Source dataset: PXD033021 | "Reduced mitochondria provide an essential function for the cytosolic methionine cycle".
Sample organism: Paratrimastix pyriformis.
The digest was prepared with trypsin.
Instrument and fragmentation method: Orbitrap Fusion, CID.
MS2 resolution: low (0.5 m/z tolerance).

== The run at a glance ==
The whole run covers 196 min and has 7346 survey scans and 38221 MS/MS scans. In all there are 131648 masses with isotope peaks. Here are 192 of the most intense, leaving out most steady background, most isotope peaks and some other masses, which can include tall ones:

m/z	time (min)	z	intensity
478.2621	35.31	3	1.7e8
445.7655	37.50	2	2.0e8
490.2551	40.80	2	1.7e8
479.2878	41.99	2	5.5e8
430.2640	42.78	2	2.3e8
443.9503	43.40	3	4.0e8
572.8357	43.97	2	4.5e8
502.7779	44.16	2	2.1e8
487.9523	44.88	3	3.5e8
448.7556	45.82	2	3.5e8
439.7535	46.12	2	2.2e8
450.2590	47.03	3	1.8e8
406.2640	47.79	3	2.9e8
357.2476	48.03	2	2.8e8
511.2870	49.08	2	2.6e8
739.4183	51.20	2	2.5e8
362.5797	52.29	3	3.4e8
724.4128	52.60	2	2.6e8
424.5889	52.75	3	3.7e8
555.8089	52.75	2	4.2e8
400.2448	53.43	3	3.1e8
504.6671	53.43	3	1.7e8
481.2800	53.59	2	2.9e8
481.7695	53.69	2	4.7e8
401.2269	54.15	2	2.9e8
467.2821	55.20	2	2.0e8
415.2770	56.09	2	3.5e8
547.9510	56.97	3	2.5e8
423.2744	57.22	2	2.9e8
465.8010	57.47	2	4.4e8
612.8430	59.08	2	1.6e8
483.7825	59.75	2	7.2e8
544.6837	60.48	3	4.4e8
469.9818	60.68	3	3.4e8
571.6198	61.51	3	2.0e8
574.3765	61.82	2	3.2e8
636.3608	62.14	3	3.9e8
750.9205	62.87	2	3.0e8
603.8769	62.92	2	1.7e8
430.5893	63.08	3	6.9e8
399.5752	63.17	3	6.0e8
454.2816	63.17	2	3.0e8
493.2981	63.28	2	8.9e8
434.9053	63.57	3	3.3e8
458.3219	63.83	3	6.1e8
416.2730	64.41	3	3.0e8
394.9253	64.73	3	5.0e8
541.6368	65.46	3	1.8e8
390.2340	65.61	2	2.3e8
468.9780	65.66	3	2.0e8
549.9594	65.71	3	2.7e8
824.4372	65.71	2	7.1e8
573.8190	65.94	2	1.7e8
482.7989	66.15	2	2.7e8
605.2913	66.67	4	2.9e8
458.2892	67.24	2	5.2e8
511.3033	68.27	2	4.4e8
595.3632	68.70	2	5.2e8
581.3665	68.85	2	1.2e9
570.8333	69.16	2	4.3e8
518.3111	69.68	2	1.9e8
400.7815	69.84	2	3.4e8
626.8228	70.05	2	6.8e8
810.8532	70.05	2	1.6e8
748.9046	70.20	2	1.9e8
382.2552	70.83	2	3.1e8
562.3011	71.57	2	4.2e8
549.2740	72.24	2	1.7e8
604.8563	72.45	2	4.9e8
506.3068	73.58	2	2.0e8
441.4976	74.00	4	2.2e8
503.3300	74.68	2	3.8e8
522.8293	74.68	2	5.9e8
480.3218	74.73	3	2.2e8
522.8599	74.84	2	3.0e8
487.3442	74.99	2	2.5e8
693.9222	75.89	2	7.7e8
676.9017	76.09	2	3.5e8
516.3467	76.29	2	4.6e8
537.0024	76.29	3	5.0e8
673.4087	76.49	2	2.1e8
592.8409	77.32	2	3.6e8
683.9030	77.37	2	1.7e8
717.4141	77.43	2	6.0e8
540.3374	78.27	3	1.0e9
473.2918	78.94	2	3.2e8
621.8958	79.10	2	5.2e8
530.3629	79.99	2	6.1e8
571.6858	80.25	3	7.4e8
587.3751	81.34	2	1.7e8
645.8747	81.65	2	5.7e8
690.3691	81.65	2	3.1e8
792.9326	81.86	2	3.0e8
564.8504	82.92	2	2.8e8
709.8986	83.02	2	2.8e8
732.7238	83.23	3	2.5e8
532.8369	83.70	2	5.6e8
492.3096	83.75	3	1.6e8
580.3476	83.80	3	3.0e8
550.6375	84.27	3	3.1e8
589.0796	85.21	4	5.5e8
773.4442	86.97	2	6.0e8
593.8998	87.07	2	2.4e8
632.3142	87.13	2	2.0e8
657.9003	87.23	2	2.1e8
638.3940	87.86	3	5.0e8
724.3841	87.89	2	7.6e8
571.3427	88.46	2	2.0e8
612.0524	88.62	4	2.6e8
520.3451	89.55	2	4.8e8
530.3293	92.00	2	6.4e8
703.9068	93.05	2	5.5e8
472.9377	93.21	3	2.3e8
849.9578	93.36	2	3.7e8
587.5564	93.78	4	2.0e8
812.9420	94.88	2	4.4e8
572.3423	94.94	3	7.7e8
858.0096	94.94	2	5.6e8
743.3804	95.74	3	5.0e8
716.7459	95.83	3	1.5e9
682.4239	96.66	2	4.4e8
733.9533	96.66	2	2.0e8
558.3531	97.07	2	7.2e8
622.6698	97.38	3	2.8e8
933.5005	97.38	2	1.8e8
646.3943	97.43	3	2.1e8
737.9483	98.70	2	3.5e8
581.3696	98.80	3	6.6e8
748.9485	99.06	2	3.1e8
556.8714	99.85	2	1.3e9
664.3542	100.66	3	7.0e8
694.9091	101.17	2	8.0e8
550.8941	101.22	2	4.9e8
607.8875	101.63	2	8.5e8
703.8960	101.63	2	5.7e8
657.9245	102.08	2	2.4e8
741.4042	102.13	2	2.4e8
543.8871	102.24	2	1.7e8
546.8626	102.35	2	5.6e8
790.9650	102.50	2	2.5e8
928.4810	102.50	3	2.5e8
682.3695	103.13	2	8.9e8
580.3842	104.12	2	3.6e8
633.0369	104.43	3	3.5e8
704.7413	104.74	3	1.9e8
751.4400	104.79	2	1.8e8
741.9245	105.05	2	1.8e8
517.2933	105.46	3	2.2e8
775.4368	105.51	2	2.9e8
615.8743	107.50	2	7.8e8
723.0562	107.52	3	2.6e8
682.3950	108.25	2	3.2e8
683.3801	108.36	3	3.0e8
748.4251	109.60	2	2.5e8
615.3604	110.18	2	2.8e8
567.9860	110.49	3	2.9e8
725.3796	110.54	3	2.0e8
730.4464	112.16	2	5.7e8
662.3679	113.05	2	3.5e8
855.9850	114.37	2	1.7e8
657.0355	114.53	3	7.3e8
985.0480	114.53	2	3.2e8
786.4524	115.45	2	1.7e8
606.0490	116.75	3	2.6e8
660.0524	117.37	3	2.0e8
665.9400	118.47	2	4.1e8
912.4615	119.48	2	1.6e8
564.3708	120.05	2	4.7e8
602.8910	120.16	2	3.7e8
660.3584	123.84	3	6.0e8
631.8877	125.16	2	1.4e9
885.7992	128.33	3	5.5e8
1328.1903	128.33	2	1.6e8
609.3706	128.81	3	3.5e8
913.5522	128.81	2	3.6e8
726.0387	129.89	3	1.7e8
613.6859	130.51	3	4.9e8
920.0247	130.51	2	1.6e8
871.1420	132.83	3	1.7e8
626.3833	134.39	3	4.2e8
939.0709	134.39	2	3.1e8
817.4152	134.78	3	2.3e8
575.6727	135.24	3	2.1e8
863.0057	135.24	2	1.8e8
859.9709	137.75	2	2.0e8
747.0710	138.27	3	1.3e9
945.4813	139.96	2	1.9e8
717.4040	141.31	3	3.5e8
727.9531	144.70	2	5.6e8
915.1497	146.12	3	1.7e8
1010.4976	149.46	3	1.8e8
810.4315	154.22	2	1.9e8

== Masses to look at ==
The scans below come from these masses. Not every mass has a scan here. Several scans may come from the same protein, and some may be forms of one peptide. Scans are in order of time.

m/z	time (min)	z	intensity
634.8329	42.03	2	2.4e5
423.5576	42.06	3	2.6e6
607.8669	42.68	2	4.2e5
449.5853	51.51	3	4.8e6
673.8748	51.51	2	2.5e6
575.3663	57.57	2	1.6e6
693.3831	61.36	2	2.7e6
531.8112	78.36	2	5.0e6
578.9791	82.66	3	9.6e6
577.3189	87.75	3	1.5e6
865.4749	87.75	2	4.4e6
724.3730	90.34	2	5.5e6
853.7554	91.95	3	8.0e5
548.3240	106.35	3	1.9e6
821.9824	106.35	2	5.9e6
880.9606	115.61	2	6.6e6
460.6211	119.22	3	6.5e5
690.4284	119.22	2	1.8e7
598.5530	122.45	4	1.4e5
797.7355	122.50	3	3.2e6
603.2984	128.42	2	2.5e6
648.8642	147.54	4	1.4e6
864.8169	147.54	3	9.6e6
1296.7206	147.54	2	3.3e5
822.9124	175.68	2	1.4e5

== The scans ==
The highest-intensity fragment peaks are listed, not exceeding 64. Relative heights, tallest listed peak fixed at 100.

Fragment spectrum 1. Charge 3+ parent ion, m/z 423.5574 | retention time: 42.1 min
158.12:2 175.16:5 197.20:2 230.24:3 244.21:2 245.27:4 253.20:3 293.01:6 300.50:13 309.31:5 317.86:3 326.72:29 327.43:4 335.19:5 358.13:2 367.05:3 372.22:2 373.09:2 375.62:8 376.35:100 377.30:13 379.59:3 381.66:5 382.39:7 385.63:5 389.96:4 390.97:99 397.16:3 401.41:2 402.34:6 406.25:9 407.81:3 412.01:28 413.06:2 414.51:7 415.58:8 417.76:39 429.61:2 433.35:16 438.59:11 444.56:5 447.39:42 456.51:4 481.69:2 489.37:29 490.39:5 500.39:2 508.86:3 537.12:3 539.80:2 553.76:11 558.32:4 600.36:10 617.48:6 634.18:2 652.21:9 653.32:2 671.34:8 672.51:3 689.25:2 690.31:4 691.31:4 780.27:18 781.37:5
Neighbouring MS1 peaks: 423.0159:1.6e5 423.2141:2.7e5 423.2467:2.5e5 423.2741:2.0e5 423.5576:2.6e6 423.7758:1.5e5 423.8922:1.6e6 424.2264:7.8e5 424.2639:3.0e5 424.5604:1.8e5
Best hit: DHHFDQIK[TMT6plex] (98%)
Protein: Plant auxin-responsive GH3 (PAPYR_1798, A0ABQ8UVT7)
Fragment annotation: 253.20 b(2) | 326.72 b(5)^2 | 376.35 y(1) | 377.30 y(1) 13C | 390.97 b(6)^2 | 417.76 precursor-H2O^3 | 447.39 b(7)^2 | 489.37 y(2) | 490.39 y(2) 13C | 508.86 y(6)^2 | 600.36 y(3)-NH3 | 617.48 y(3) | 652.21 b(5) | 653.32 b(5) 13C | 780.27 b(6) | 781.37 b(6) 13C

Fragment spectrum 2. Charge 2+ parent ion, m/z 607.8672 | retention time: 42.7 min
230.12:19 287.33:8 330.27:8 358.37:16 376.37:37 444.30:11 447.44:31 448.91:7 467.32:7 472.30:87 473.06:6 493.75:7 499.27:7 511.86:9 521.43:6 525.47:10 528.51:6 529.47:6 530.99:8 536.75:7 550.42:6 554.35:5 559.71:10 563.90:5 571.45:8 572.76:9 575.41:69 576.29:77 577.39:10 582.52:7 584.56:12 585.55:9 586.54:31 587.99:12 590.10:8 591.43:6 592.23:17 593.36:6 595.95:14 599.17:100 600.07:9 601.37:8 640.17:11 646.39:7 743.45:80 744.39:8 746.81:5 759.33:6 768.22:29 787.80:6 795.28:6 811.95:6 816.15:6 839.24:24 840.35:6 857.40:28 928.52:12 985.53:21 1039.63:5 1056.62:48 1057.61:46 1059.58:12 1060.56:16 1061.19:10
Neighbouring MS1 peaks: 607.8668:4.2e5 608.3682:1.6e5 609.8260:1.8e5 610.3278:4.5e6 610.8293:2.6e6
Best hit: [TMT6plex]-GANPAQAK[TMT6plex] (99%)
Protein: Plant auxin-responsive GH3 (PAPYR_1798, A0ABQ8UVT7)
Fragment annotation: 287.33 b(1) | 330.27 a(2) | 358.37 b(2) or y(1)-H2O | 376.37 y(1) | 444.30 a(3) | 447.44 y(2) | 472.30 b(3) | 575.41 y(3) | 599.17 precursor-H2O^2 | 640.17 b(5) | 646.39 y(4) | 743.45 y(5) | 744.39 y(5) 13C | 768.22 b(6) | 857.40 y(6) | 928.52 y(7)

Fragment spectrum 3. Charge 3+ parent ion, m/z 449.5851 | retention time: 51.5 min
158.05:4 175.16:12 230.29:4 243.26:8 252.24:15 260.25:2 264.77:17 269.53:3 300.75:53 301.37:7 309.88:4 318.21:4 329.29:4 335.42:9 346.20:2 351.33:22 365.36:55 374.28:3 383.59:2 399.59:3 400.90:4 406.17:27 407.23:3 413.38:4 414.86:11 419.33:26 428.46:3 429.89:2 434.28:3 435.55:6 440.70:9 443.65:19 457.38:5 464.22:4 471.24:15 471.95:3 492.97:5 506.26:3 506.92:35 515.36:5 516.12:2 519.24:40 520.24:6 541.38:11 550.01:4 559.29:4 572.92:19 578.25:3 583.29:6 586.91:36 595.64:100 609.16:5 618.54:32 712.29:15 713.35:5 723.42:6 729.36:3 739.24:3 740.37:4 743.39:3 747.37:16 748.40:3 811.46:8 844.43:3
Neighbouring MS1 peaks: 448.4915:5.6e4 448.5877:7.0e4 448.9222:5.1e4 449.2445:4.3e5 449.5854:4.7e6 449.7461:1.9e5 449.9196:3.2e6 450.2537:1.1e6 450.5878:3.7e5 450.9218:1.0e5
Best hit: [TMT6plex]-VRDEVLAC[Carbamidomethyl]R (99%)
Protein: Plant auxin-responsive GH3 (PAPYR_1799, A0ABQ8UTE5)
Fragment annotation: 175.16 y(1) | 243.26 b(2)^2 | 260.25 y(4)^2 | 300.75 b(3)^2 | 309.88 y(5)^2 | 329.29 b(1) | 365.36 b(4)^2 | 374.28 y(6)^2 | 406.17 y(3) | 407.23 y(3) 13C | 414.86 b(5)^2 | 443.65 precursor-H2O^3 | 457.38 a(2) | 471.24 b(6)^2 | 506.92 b(7)^2 | 519.24 y(4) | 520.24 y(4) 13C | 586.91 b(8)^2 | 618.54 y(5) | 747.37 y(6) | 748.40 y(6) 13C | 811.46 b(5)-NH3 | 844.43 y(7)-H2O

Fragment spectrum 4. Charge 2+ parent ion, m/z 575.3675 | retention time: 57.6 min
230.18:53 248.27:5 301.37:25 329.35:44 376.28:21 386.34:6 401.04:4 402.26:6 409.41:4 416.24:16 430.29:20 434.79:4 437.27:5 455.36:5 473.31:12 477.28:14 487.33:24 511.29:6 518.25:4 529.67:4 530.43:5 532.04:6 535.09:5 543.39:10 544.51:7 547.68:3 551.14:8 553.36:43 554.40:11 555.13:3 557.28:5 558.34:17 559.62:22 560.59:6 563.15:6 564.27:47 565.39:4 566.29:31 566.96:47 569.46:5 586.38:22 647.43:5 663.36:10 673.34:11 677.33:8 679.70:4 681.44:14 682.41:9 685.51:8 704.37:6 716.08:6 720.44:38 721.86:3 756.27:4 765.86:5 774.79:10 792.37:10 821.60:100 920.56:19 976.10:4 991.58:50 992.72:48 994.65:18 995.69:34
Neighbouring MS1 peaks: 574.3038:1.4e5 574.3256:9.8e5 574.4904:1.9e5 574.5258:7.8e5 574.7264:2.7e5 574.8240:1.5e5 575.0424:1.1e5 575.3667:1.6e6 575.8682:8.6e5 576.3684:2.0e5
Best hit: [TMT6plex]-VTGVSTK[TMT6plex] (99%)
Protein: Phytoene desaturase (PAPYR_2440, A0ABQ8UQD9)
Fragment annotation: 301.37 a(1) | 329.35 b(1) | 376.28 y(1) | 402.26 a(2) | 430.29 b(2) | 477.28 y(2) | 487.33 b(3) | 558.34 a(4) | 564.27 y(3) | 565.39 y(3) 13C | 566.29 precursor-H2O^2 | 586.38 b(4) | 663.36 y(4) | 673.34 b(5) | 720.44 y(5) | 821.60 y(6)

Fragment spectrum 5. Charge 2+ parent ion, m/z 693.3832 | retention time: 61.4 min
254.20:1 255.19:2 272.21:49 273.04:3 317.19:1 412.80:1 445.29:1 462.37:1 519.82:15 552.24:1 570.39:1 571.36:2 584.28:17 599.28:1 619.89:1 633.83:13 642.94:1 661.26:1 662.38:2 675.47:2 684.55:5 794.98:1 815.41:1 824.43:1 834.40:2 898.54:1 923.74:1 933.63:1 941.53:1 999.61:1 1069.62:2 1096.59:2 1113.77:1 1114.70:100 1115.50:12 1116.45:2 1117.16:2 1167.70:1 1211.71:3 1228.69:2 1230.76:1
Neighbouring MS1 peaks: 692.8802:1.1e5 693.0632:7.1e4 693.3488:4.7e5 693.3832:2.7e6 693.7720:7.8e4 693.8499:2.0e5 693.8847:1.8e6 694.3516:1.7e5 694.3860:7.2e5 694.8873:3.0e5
Best hit: [TMT6plex]-SPANVTVTDPR (80%)
Protein: Uncharacterized protein (PAPYR_5488, A0ABQ8UJX8), if the peptide is right
Fragment annotation: 272.21 y(2) | 571.36 a(4) | 684.55 precursor-H2O^2 | 898.54 b(7) | 999.61 b(8) | 1069.62 y(10) | 1114.70 b(9) | 1211.71 b(10)

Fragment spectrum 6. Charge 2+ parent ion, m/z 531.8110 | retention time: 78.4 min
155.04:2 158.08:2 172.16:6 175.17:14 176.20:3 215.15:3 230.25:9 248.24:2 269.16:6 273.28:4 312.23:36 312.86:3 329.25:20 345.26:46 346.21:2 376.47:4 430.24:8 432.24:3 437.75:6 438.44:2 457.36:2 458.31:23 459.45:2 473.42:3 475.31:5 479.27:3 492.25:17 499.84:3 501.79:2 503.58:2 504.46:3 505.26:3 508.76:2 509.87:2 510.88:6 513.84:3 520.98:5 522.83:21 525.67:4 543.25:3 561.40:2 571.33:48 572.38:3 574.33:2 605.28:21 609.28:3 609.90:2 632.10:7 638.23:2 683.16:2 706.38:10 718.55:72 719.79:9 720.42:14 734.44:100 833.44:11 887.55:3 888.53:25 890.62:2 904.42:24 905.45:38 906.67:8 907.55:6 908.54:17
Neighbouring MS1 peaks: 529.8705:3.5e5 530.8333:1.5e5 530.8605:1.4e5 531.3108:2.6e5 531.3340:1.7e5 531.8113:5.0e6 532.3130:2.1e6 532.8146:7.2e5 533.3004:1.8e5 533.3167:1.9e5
Best hit: [TMT6plex]-DILYPGR (98%)
Protein: Plant auxin-responsive GH3 (PAPYR_1799, A0ABQ8UTE5)
Fragment annotation: 158.08 y(1)-NH3 | 175.17 y(1) | 215.15 y(2)-NH3 | 312.23 y(3)-NH3 | 329.25 y(3) | 345.26 b(1) | 430.24 a(2) | 458.31 b(2) | 459.45 b(2) 13C | 475.31 y(4)-NH3 | 492.25 y(4) | 522.83 precursor-H2O^2 | 571.33 b(3) | 572.38 b(3) 13C | 605.28 y(5) | 718.55 y(6) | 734.44 b(4) | 888.53 b(6)

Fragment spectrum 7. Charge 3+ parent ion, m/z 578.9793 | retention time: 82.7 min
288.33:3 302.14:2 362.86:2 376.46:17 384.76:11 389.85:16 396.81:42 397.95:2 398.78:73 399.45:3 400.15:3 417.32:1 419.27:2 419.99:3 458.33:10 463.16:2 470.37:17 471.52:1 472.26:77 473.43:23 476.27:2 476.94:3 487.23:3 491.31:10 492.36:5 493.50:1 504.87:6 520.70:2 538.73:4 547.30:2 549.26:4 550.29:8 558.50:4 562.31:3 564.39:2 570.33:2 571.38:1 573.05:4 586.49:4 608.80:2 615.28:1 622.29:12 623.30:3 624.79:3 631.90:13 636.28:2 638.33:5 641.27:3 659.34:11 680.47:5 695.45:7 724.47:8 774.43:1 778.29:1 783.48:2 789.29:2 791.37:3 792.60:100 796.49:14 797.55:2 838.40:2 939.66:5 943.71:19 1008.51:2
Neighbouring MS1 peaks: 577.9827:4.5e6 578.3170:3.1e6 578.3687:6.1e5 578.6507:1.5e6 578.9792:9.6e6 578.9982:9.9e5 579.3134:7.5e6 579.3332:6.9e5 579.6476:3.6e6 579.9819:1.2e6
Best hit: [TMT6plex]-AGEATHFPGFDK[TMT6plex] (99%)
Protein: Plant auxin-responsive GH3 (PAPYR_1799, A0ABQ8UTE5)
Fragment annotation: 376.46 y(1) | 389.85 b(6)-H2O^2 | 396.81 y(5)^2 | 398.78 b(6)^2 | 470.37 y(6)^2 | 472.26 b(7)^2 | 487.23 b(3) | 491.31 y(2) | 549.26 b(9)^2 | 558.50 b(4) | 638.33 y(3) | 659.34 b(5) | 695.45 y(4) | 792.60 y(5) | 796.49 b(6) | 797.55 b(6) 13C | 939.66 y(6) | 943.71 b(7)

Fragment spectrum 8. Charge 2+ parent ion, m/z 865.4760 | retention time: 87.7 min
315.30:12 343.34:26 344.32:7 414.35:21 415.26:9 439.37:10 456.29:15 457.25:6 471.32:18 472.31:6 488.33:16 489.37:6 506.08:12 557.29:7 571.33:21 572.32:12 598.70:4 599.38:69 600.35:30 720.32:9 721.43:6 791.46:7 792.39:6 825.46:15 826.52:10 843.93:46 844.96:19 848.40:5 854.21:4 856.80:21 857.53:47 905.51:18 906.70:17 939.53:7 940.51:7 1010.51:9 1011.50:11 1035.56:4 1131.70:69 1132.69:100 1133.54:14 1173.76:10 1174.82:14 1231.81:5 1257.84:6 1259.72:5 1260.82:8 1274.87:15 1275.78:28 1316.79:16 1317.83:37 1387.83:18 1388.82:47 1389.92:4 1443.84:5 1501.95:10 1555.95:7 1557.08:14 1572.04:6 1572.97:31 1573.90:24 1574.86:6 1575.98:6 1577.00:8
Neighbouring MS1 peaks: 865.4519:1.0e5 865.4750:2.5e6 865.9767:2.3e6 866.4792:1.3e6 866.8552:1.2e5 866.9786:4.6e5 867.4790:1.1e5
Best hit: [TMT6plex]-LAGQPENAYTPALR (99%)
Protein: Uncharacterized protein (PAPYR_310, A0ABQ8UVD8)
Fragment annotation: 315.30 a(1) | 343.34 b(1) | 414.35 b(2) | 439.37 y(4)-NH3 | 456.29 y(4) | 457.25 y(4) 13C | 471.32 b(3) | 472.31 b(3) 13C | 557.29 y(5) | 571.33 a(4) | 599.38 b(4) | 600.35 b(4) 13C | 720.32 y(6) | 791.46 y(7) | 825.46 b(6) | 826.52 b(6) 13C | 856.80 precursor-H2O^2 | 905.51 y(8) | 939.53 b(7) | 1010.51 b(8) | 1131.70 y(10) | 1173.76 b(9) | 1257.84 b(10)-NH3 | 1259.72 y(11) | 1274.87 b(10) | 1316.79 y(12) | 1387.83 y(13) | 1555.95 b(13)

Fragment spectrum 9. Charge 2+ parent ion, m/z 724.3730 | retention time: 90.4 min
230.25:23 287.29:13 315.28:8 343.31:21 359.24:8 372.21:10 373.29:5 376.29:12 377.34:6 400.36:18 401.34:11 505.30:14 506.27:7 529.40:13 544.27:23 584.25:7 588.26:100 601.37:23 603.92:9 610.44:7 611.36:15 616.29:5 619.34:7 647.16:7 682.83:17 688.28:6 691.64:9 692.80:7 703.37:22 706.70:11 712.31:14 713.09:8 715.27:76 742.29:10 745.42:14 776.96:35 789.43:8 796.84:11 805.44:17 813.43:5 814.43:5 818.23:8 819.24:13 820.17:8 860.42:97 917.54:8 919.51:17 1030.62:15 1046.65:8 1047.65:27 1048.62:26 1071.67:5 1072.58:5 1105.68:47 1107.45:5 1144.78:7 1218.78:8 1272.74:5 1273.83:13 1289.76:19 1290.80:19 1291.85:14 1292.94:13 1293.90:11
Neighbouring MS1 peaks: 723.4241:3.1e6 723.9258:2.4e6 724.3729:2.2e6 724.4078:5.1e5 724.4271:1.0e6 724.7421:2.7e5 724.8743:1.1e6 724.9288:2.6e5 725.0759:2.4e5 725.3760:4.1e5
Best hit: [TMT6plex]-IWSEDGLNER (99%)
Protein: Uncharacterized protein (PAPYR_310, A0ABQ8UVD8)
Fragment annotation: 315.28 a(1) | 343.31 b(1) | 529.40 b(2) | 588.26 y(5) | 616.29 b(3) | 703.37 y(6) | 715.27 precursor-H2O^2 | 745.42 b(4) | 814.43 y(7)-H2O | 860.42 b(5) | 917.54 b(6) | 919.51 y(8) | 1030.62 b(7) | 1105.68 y(9) | 1144.78 b(8)

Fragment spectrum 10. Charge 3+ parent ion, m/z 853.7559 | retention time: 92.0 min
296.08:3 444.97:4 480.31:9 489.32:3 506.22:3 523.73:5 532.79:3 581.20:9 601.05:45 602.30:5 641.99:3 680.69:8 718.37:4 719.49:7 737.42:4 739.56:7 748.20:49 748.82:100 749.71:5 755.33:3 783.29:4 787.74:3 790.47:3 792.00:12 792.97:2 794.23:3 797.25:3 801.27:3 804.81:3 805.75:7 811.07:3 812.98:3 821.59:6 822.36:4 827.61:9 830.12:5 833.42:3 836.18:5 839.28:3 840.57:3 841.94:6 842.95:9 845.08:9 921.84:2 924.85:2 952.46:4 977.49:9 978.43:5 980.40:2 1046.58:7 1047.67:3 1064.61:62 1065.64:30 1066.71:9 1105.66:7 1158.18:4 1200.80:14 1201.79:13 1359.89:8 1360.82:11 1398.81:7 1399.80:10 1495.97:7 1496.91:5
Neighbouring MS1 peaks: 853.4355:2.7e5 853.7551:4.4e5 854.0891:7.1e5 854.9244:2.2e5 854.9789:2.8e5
Best hit: [TMT6plex]-NC[Carbamidomethyl]TLSTASPPTPPYFDTPHAR (99%)
Protein: Phytoene desaturase (PAPYR_2440, A0ABQ8UQD9)
Fragment annotation: 480.31 y(4) | 581.20 y(5) | 601.05 y(10)^2 | 680.69 b(11)^2 | 718.37 b(4) | 748.82 y(13)^2 | 792.00 y(14)^2 | 827.61 y(15)^2 | 977.49 b(7) | 978.43 b(7) 13C | 1046.58 b(8)-H2O | 1064.61 b(8) | 1065.64 b(8) 13C | 1200.80 y(10) | 1201.79 y(10) 13C | 1359.89 b(11) | 1398.81 y(12) | 1495.97 y(13) | 1496.91 y(13) 13C

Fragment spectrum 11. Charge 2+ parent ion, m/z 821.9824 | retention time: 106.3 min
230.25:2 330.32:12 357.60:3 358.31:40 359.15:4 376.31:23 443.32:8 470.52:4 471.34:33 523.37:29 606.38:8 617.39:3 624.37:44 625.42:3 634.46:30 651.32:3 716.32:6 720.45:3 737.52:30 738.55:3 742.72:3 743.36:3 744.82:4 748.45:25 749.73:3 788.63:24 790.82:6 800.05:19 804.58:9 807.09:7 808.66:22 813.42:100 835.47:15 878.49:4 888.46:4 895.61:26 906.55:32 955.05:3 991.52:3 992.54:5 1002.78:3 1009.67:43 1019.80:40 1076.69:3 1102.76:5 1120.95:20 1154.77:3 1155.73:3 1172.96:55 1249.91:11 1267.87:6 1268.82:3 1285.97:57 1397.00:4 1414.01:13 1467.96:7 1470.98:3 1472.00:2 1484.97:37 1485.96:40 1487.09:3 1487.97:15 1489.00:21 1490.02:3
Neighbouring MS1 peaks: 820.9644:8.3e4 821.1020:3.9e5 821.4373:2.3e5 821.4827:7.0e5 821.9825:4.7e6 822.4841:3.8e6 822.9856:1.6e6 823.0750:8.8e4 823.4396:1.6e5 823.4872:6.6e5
Best hit: [TMT6plex]-QLYNSALTFK[TMT6plex] (99%)
Protein: Phytoene desaturase (PAPYR_2440, A0ABQ8UQD9)
Fragment annotation: 330.32 a(1) | 358.31 b(1) | 359.15 b(1) 13C | 376.31 y(1) | 443.32 a(2) | 471.34 b(2) | 523.37 y(2) | 617.39 b(3)-NH3 | 624.37 y(3) | 625.42 y(3) 13C | 634.46 b(3) | 737.52 y(4) | 738.55 y(4) 13C | 748.45 b(4) | 808.66 y(5) | 813.42 precursor-H2O^2 | 835.47 b(5) | 888.46 b(6)-H2O | 895.61 y(6) | 906.55 b(6) | 992.54 y(7)-NH3 | 1009.67 y(7) | 1019.80 b(7) | 1102.76 b(8)-H2O | 1154.77 y(8)-H2O | 1172.96 y(8) | 1285.97 y(9)

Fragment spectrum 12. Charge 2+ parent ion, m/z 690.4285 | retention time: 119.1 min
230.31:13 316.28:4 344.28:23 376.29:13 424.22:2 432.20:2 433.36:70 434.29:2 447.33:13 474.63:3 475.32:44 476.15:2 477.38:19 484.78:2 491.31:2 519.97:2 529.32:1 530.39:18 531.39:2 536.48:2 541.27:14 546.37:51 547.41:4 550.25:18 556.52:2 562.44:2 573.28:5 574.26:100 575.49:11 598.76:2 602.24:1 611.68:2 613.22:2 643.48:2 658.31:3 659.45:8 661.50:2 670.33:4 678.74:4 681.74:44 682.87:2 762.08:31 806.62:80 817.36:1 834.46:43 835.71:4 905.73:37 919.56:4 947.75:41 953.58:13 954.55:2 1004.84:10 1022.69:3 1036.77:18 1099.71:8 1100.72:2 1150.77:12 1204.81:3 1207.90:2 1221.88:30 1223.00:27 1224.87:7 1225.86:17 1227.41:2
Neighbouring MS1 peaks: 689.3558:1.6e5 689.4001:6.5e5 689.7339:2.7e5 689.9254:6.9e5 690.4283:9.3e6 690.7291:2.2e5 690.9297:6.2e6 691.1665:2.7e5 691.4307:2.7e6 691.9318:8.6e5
Best hit: [TMT6plex]-NMVLFIGK[TMT6plex] (99%)
Protein: Plant auxin-responsive GH3 (PAPYR_1799, A0ABQ8UTE5)
Fragment annotation: 316.28 a(1) | 344.28 b(1) | 376.29 y(1) | 433.36 y(2) | 434.29 y(2) 13C | 447.33 a(2) | 475.32 b(2) | 476.15 b(2) 13C | 546.37 y(3) or a(3) | 574.26 b(3) | 659.45 a(4) | 670.33 b(4)-NH3 | 681.74 precursor-H2O^2 | 806.62 y(5) | 834.46 b(5) | 905.73 y(6) | 919.56 a(6) | 947.75 b(6) | 1004.84 b(7) | 1036.77 y(7)

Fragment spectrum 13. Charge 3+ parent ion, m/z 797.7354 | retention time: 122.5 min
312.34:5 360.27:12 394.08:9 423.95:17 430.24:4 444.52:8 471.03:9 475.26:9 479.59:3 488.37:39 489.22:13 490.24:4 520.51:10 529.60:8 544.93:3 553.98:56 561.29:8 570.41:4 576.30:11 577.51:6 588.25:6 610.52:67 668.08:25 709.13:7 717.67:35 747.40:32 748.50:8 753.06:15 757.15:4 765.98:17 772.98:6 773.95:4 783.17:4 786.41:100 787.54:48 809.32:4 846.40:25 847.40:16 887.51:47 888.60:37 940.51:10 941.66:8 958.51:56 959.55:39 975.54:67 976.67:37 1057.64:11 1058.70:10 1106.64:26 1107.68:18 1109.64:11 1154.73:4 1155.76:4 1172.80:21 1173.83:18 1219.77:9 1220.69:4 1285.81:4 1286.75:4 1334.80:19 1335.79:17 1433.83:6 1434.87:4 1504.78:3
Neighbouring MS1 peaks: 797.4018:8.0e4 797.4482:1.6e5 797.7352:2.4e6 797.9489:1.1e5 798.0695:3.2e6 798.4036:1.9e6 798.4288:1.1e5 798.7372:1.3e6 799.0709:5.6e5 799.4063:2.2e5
Best hit: [TMT6plex]-EAMGEVEMLDVATPLTYHR (99%)
Protein: Phytoene desaturase (PAPYR_2440, A0ABQ8UQD9)
Fragment annotation: 312.34 y(2) | 394.08 y(6)^2 | 423.95 b(6)^2 or y(11)-NH3^3 | 430.24 b(2) | 444.52 y(7)^2 | 475.26 y(3) | 488.37 b(7)^2 | 520.51 y(9)-H2O^2 | 529.60 y(9)^2 | 553.98 b(8)^2 | 561.29 b(3) | 576.30 y(4) | 610.52 b(9)^2 | 668.08 b(10)^2 | 717.67 b(11)^2 | 747.40 b(5) | 748.50 b(5) 13C | 753.06 b(12)^2 | 786.41 y(6) | 787.54 y(6) 13C | 846.40 b(6) | 847.40 b(6) 13C | 887.51 y(7) | 940.51 y(8)-H2O | 941.66 y(8)-H2O 13C | 958.51 y(8) | 959.55 y(8) 13C | 975.54 b(7) | 976.67 b(7) 13C | 1057.64 y(9) | 1106.64 b(8) | 1107.68 b(8) 13C | 1154.73 y(10)-H2O | 1172.80 y(10) | 1173.83 y(10) 13C | 1219.77 b(9) | 1220.69 b(9) 13C | 1285.81 y(11) | 1334.80 b(10) | 1335.79 b(10) 13C | 1433.83 b(11) | 1434.87 b(11) 13C | 1504.78 b(12)

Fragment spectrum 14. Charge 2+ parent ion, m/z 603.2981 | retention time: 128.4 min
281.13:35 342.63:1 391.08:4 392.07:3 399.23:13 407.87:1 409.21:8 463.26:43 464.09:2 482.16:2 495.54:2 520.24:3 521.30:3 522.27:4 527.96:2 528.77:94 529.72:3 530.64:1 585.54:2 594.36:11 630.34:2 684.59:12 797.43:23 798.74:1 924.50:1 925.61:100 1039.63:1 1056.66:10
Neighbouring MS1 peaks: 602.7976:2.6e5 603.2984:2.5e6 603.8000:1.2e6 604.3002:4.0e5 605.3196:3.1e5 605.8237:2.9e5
Best hit: [TMT6plex]-YQYLQMM (99%)
Protein: Plant auxin-responsive GH3 (PAPYR_1798, A0ABQ8UVT7)
Fragment annotation: 281.13 y(2) | 391.08 y(3)-H2O | 409.21 y(3) | 521.30 b(2) | 522.27 y(4) | 594.36 precursor-H2O^2 | 684.59 b(3) | 797.43 b(4) | 925.61 b(5) | 1056.66 b(6)

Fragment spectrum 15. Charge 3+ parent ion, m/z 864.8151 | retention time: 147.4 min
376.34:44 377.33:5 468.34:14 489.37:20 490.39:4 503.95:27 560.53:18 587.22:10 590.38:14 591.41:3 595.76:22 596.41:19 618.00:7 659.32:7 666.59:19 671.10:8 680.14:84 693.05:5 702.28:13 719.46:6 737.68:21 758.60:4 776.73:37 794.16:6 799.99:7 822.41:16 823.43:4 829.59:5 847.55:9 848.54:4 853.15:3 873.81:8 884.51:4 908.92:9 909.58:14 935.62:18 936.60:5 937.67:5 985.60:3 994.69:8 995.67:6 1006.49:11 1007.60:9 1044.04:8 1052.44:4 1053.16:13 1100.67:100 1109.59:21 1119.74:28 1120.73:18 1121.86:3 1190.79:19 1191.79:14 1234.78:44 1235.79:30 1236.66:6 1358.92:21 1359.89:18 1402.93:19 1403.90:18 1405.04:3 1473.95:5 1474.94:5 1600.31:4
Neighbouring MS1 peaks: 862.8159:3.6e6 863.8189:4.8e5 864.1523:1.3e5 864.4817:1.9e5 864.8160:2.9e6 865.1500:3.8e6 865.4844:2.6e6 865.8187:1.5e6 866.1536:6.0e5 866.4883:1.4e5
Best hit: [TMT6plex]-SAVGDYIALDPAPVFAGETIK[TMT6plex] (99%)
Protein: Phytoene desaturase (PAPYR_2440, A0ABQ8UQD9)
Fragment annotation: 376.34 y(1) | 377.33 y(1) 13C | 468.34 b(7)^2 | 489.37 y(2) | 490.39 y(2) 13C | 503.95 b(8)^2 | 560.53 b(9)^2 | 590.38 y(3) | 591.41 y(3) 13C | 618.00 b(10)^2 | 659.32 b(5) | 666.59 b(11)^2 | 671.10 y(11)-H2O^2 | 680.14 y(11)^2 | 693.05 b(12)-H2O^2 | 702.28 b(12)^2 | 719.46 y(4) | 737.68 y(12)^2 | 758.60 y(5)-H2O | 776.73 y(5) | 794.16 y(13)^2 | 799.99 b(14)^2 | 822.41 b(6) | 823.43 b(6) 13C | 847.55 y(6) | 848.54 y(6) 13C | 873.81 b(15)^2 | 908.92 b(16)^2 | 935.62 b(7) | 936.60 b(7) 13C | 994.69 y(7) | 995.67 y(7) 13C | 1006.49 b(8) | 1007.60 b(8) 13C | 1119.74 b(9) | 1120.73 b(9) 13C | 1190.79 y(9) | 1191.79 y(9) 13C | 1234.78 b(10) | 1235.79 b(10) 13C | 1358.92 y(11) | 1359.89 y(11) 13C | 1402.93 b(12) | 1403.90 b(12) 13C | 1473.95 y(12) | 1474.94 y(12) 13C

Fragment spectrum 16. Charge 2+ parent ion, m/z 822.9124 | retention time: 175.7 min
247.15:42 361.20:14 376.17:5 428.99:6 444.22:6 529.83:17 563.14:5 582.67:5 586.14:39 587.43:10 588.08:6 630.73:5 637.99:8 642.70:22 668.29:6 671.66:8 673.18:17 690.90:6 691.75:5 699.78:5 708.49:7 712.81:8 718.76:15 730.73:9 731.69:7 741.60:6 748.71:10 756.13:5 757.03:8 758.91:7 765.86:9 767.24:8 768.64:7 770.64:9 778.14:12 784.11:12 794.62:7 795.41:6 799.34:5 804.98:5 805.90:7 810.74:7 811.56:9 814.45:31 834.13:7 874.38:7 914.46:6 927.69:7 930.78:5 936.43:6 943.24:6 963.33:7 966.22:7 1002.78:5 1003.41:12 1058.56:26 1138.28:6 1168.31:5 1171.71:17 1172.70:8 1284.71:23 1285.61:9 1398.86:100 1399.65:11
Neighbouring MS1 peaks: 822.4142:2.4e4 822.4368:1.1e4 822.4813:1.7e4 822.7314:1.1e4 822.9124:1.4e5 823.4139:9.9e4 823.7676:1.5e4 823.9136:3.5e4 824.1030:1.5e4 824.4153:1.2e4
Best hit: [TMT6plex]-FQYMQMILNPM (99%)
Protein: Plant auxin-responsive GH3 (PAPYR_1799, A0ABQ8UTE5)
Fragment annotation: 247.15 y(2) | 361.20 y(3) | 587.43 y(5) | 668.29 b(3) | 799.34 b(4) | 1058.56 b(6) | 1171.71 b(7) | 1172.70 b(7) 13C | 1284.71 b(8) | 1285.61 b(8) 13C | 1398.86 b(9)

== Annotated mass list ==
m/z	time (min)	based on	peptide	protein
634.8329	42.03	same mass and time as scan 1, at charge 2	DHHFDQIK[TMT6plex]	Plant auxin-responsive GH3 (A0ABQ8UVT7)
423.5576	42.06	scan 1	DHHFDQIK[TMT6plex]	Plant auxin-responsive GH3 (A0ABQ8UVT7)
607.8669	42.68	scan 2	[TMT6plex]-GANPAQAK[TMT6plex]	Plant auxin-responsive GH3 (A0ABQ8UVT7)
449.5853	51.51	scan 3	[TMT6plex]-VRDEVLAC[Carbamidomethyl]R	Plant auxin-responsive GH3 (A0ABQ8UTE5)
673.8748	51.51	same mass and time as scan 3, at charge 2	[TMT6plex]-VRDEVLAC[Carbamidomethyl]R	Plant auxin-responsive GH3 (A0ABQ8UTE5)
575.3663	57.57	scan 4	[TMT6plex]-VTGVSTK[TMT6plex]	Phytoene desaturase (A0ABQ8UQD9)
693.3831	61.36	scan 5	[TMT6plex]-SPANVTVTDPR (uncertain)	Uncharacterized protein (A0ABQ8UJX8), if the peptide is right
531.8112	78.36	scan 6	[TMT6plex]-DILYPGR	Plant auxin-responsive GH3 (A0ABQ8UTE5)
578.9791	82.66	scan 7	[TMT6plex]-AGEATHFPGFDK[TMT6plex]	Plant auxin-responsive GH3 (A0ABQ8UTE5)
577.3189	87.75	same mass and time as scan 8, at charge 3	[TMT6plex]-LAGQPENAYTPALR	Uncharacterized protein (A0ABQ8UVD8)
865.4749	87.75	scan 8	[TMT6plex]-LAGQPENAYTPALR	Uncharacterized protein (A0ABQ8UVD8)
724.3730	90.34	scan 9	[TMT6plex]-IWSEDGLNER	Uncharacterized protein (A0ABQ8UVD8)
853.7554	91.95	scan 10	[TMT6plex]-NC[Carbamidomethyl]TLSTASPPTPPYFDTPHAR	Phytoene desaturase (A0ABQ8UQD9)
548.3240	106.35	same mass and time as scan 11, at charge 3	[TMT6plex]-QLYNSALTFK[TMT6plex]	Phytoene desaturase (A0ABQ8UQD9)
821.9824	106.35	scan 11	[TMT6plex]-QLYNSALTFK[TMT6plex]	Phytoene desaturase (A0ABQ8UQD9)
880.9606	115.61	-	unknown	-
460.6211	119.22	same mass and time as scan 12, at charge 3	[TMT6plex]-NMVLFIGK[TMT6plex]	Plant auxin-responsive GH3 (A0ABQ8UTE5)
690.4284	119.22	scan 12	[TMT6plex]-NMVLFIGK[TMT6plex]	Plant auxin-responsive GH3 (A0ABQ8UTE5)
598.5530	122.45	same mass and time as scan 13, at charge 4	[TMT6plex]-EAMGEVEMLDVATPLTYHR	Phytoene desaturase (A0ABQ8UQD9)
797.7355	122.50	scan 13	[TMT6plex]-EAMGEVEMLDVATPLTYHR	Phytoene desaturase (A0ABQ8UQD9)
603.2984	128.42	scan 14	[TMT6plex]-YQYLQMM	Plant auxin-responsive GH3 (A0ABQ8UVT7)
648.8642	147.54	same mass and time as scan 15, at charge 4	[TMT6plex]-SAVGDYIALDPAPVFAGETIK[TMT6plex]	Phytoene desaturase (A0ABQ8UQD9)
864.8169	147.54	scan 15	[TMT6plex]-SAVGDYIALDPAPVFAGETIK[TMT6plex]	Phytoene desaturase (A0ABQ8UQD9)
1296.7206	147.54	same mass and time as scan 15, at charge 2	[TMT6plex]-SAVGDYIALDPAPVFAGETIK[TMT6plex]	Phytoene desaturase (A0ABQ8UQD9)
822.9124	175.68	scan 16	[TMT6plex]-FQYMQMILNPM	Plant auxin-responsive GH3 (A0ABQ8UTE5)

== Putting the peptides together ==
- Scans 1, 2 and 14: 3 peptides of Plant auxin-responsive GH3 (PAPYR_1798, A0ABQ8UVT7). These scans cover residues 66-73, 138-144 and 570-577 of its 621 residues.
- Scans 3, 6, 7, 12 and 16: 5 peptides of Plant auxin-responsive GH3 (PAPYR_1799, A0ABQ8UTE5). These scans cover residues 104-110, 139-149, 262-273, 447-454 and 543-551 of its 628 residues.
- Scans 4, 10, 11, 13 and 15: 5 peptides of Phytoene desaturase (PAPYR_2440, A0ABQ8UQD9). These scans cover residues 273-279, 314-323, 334-375 and 473-491 of its 611 residues.
- Scans 8 and 9: 2 peptides of Uncharacterized protein (PAPYR_310, A0ABQ8UVD8). These scans cover residues 112-121 and 318-331 of its 577 residues.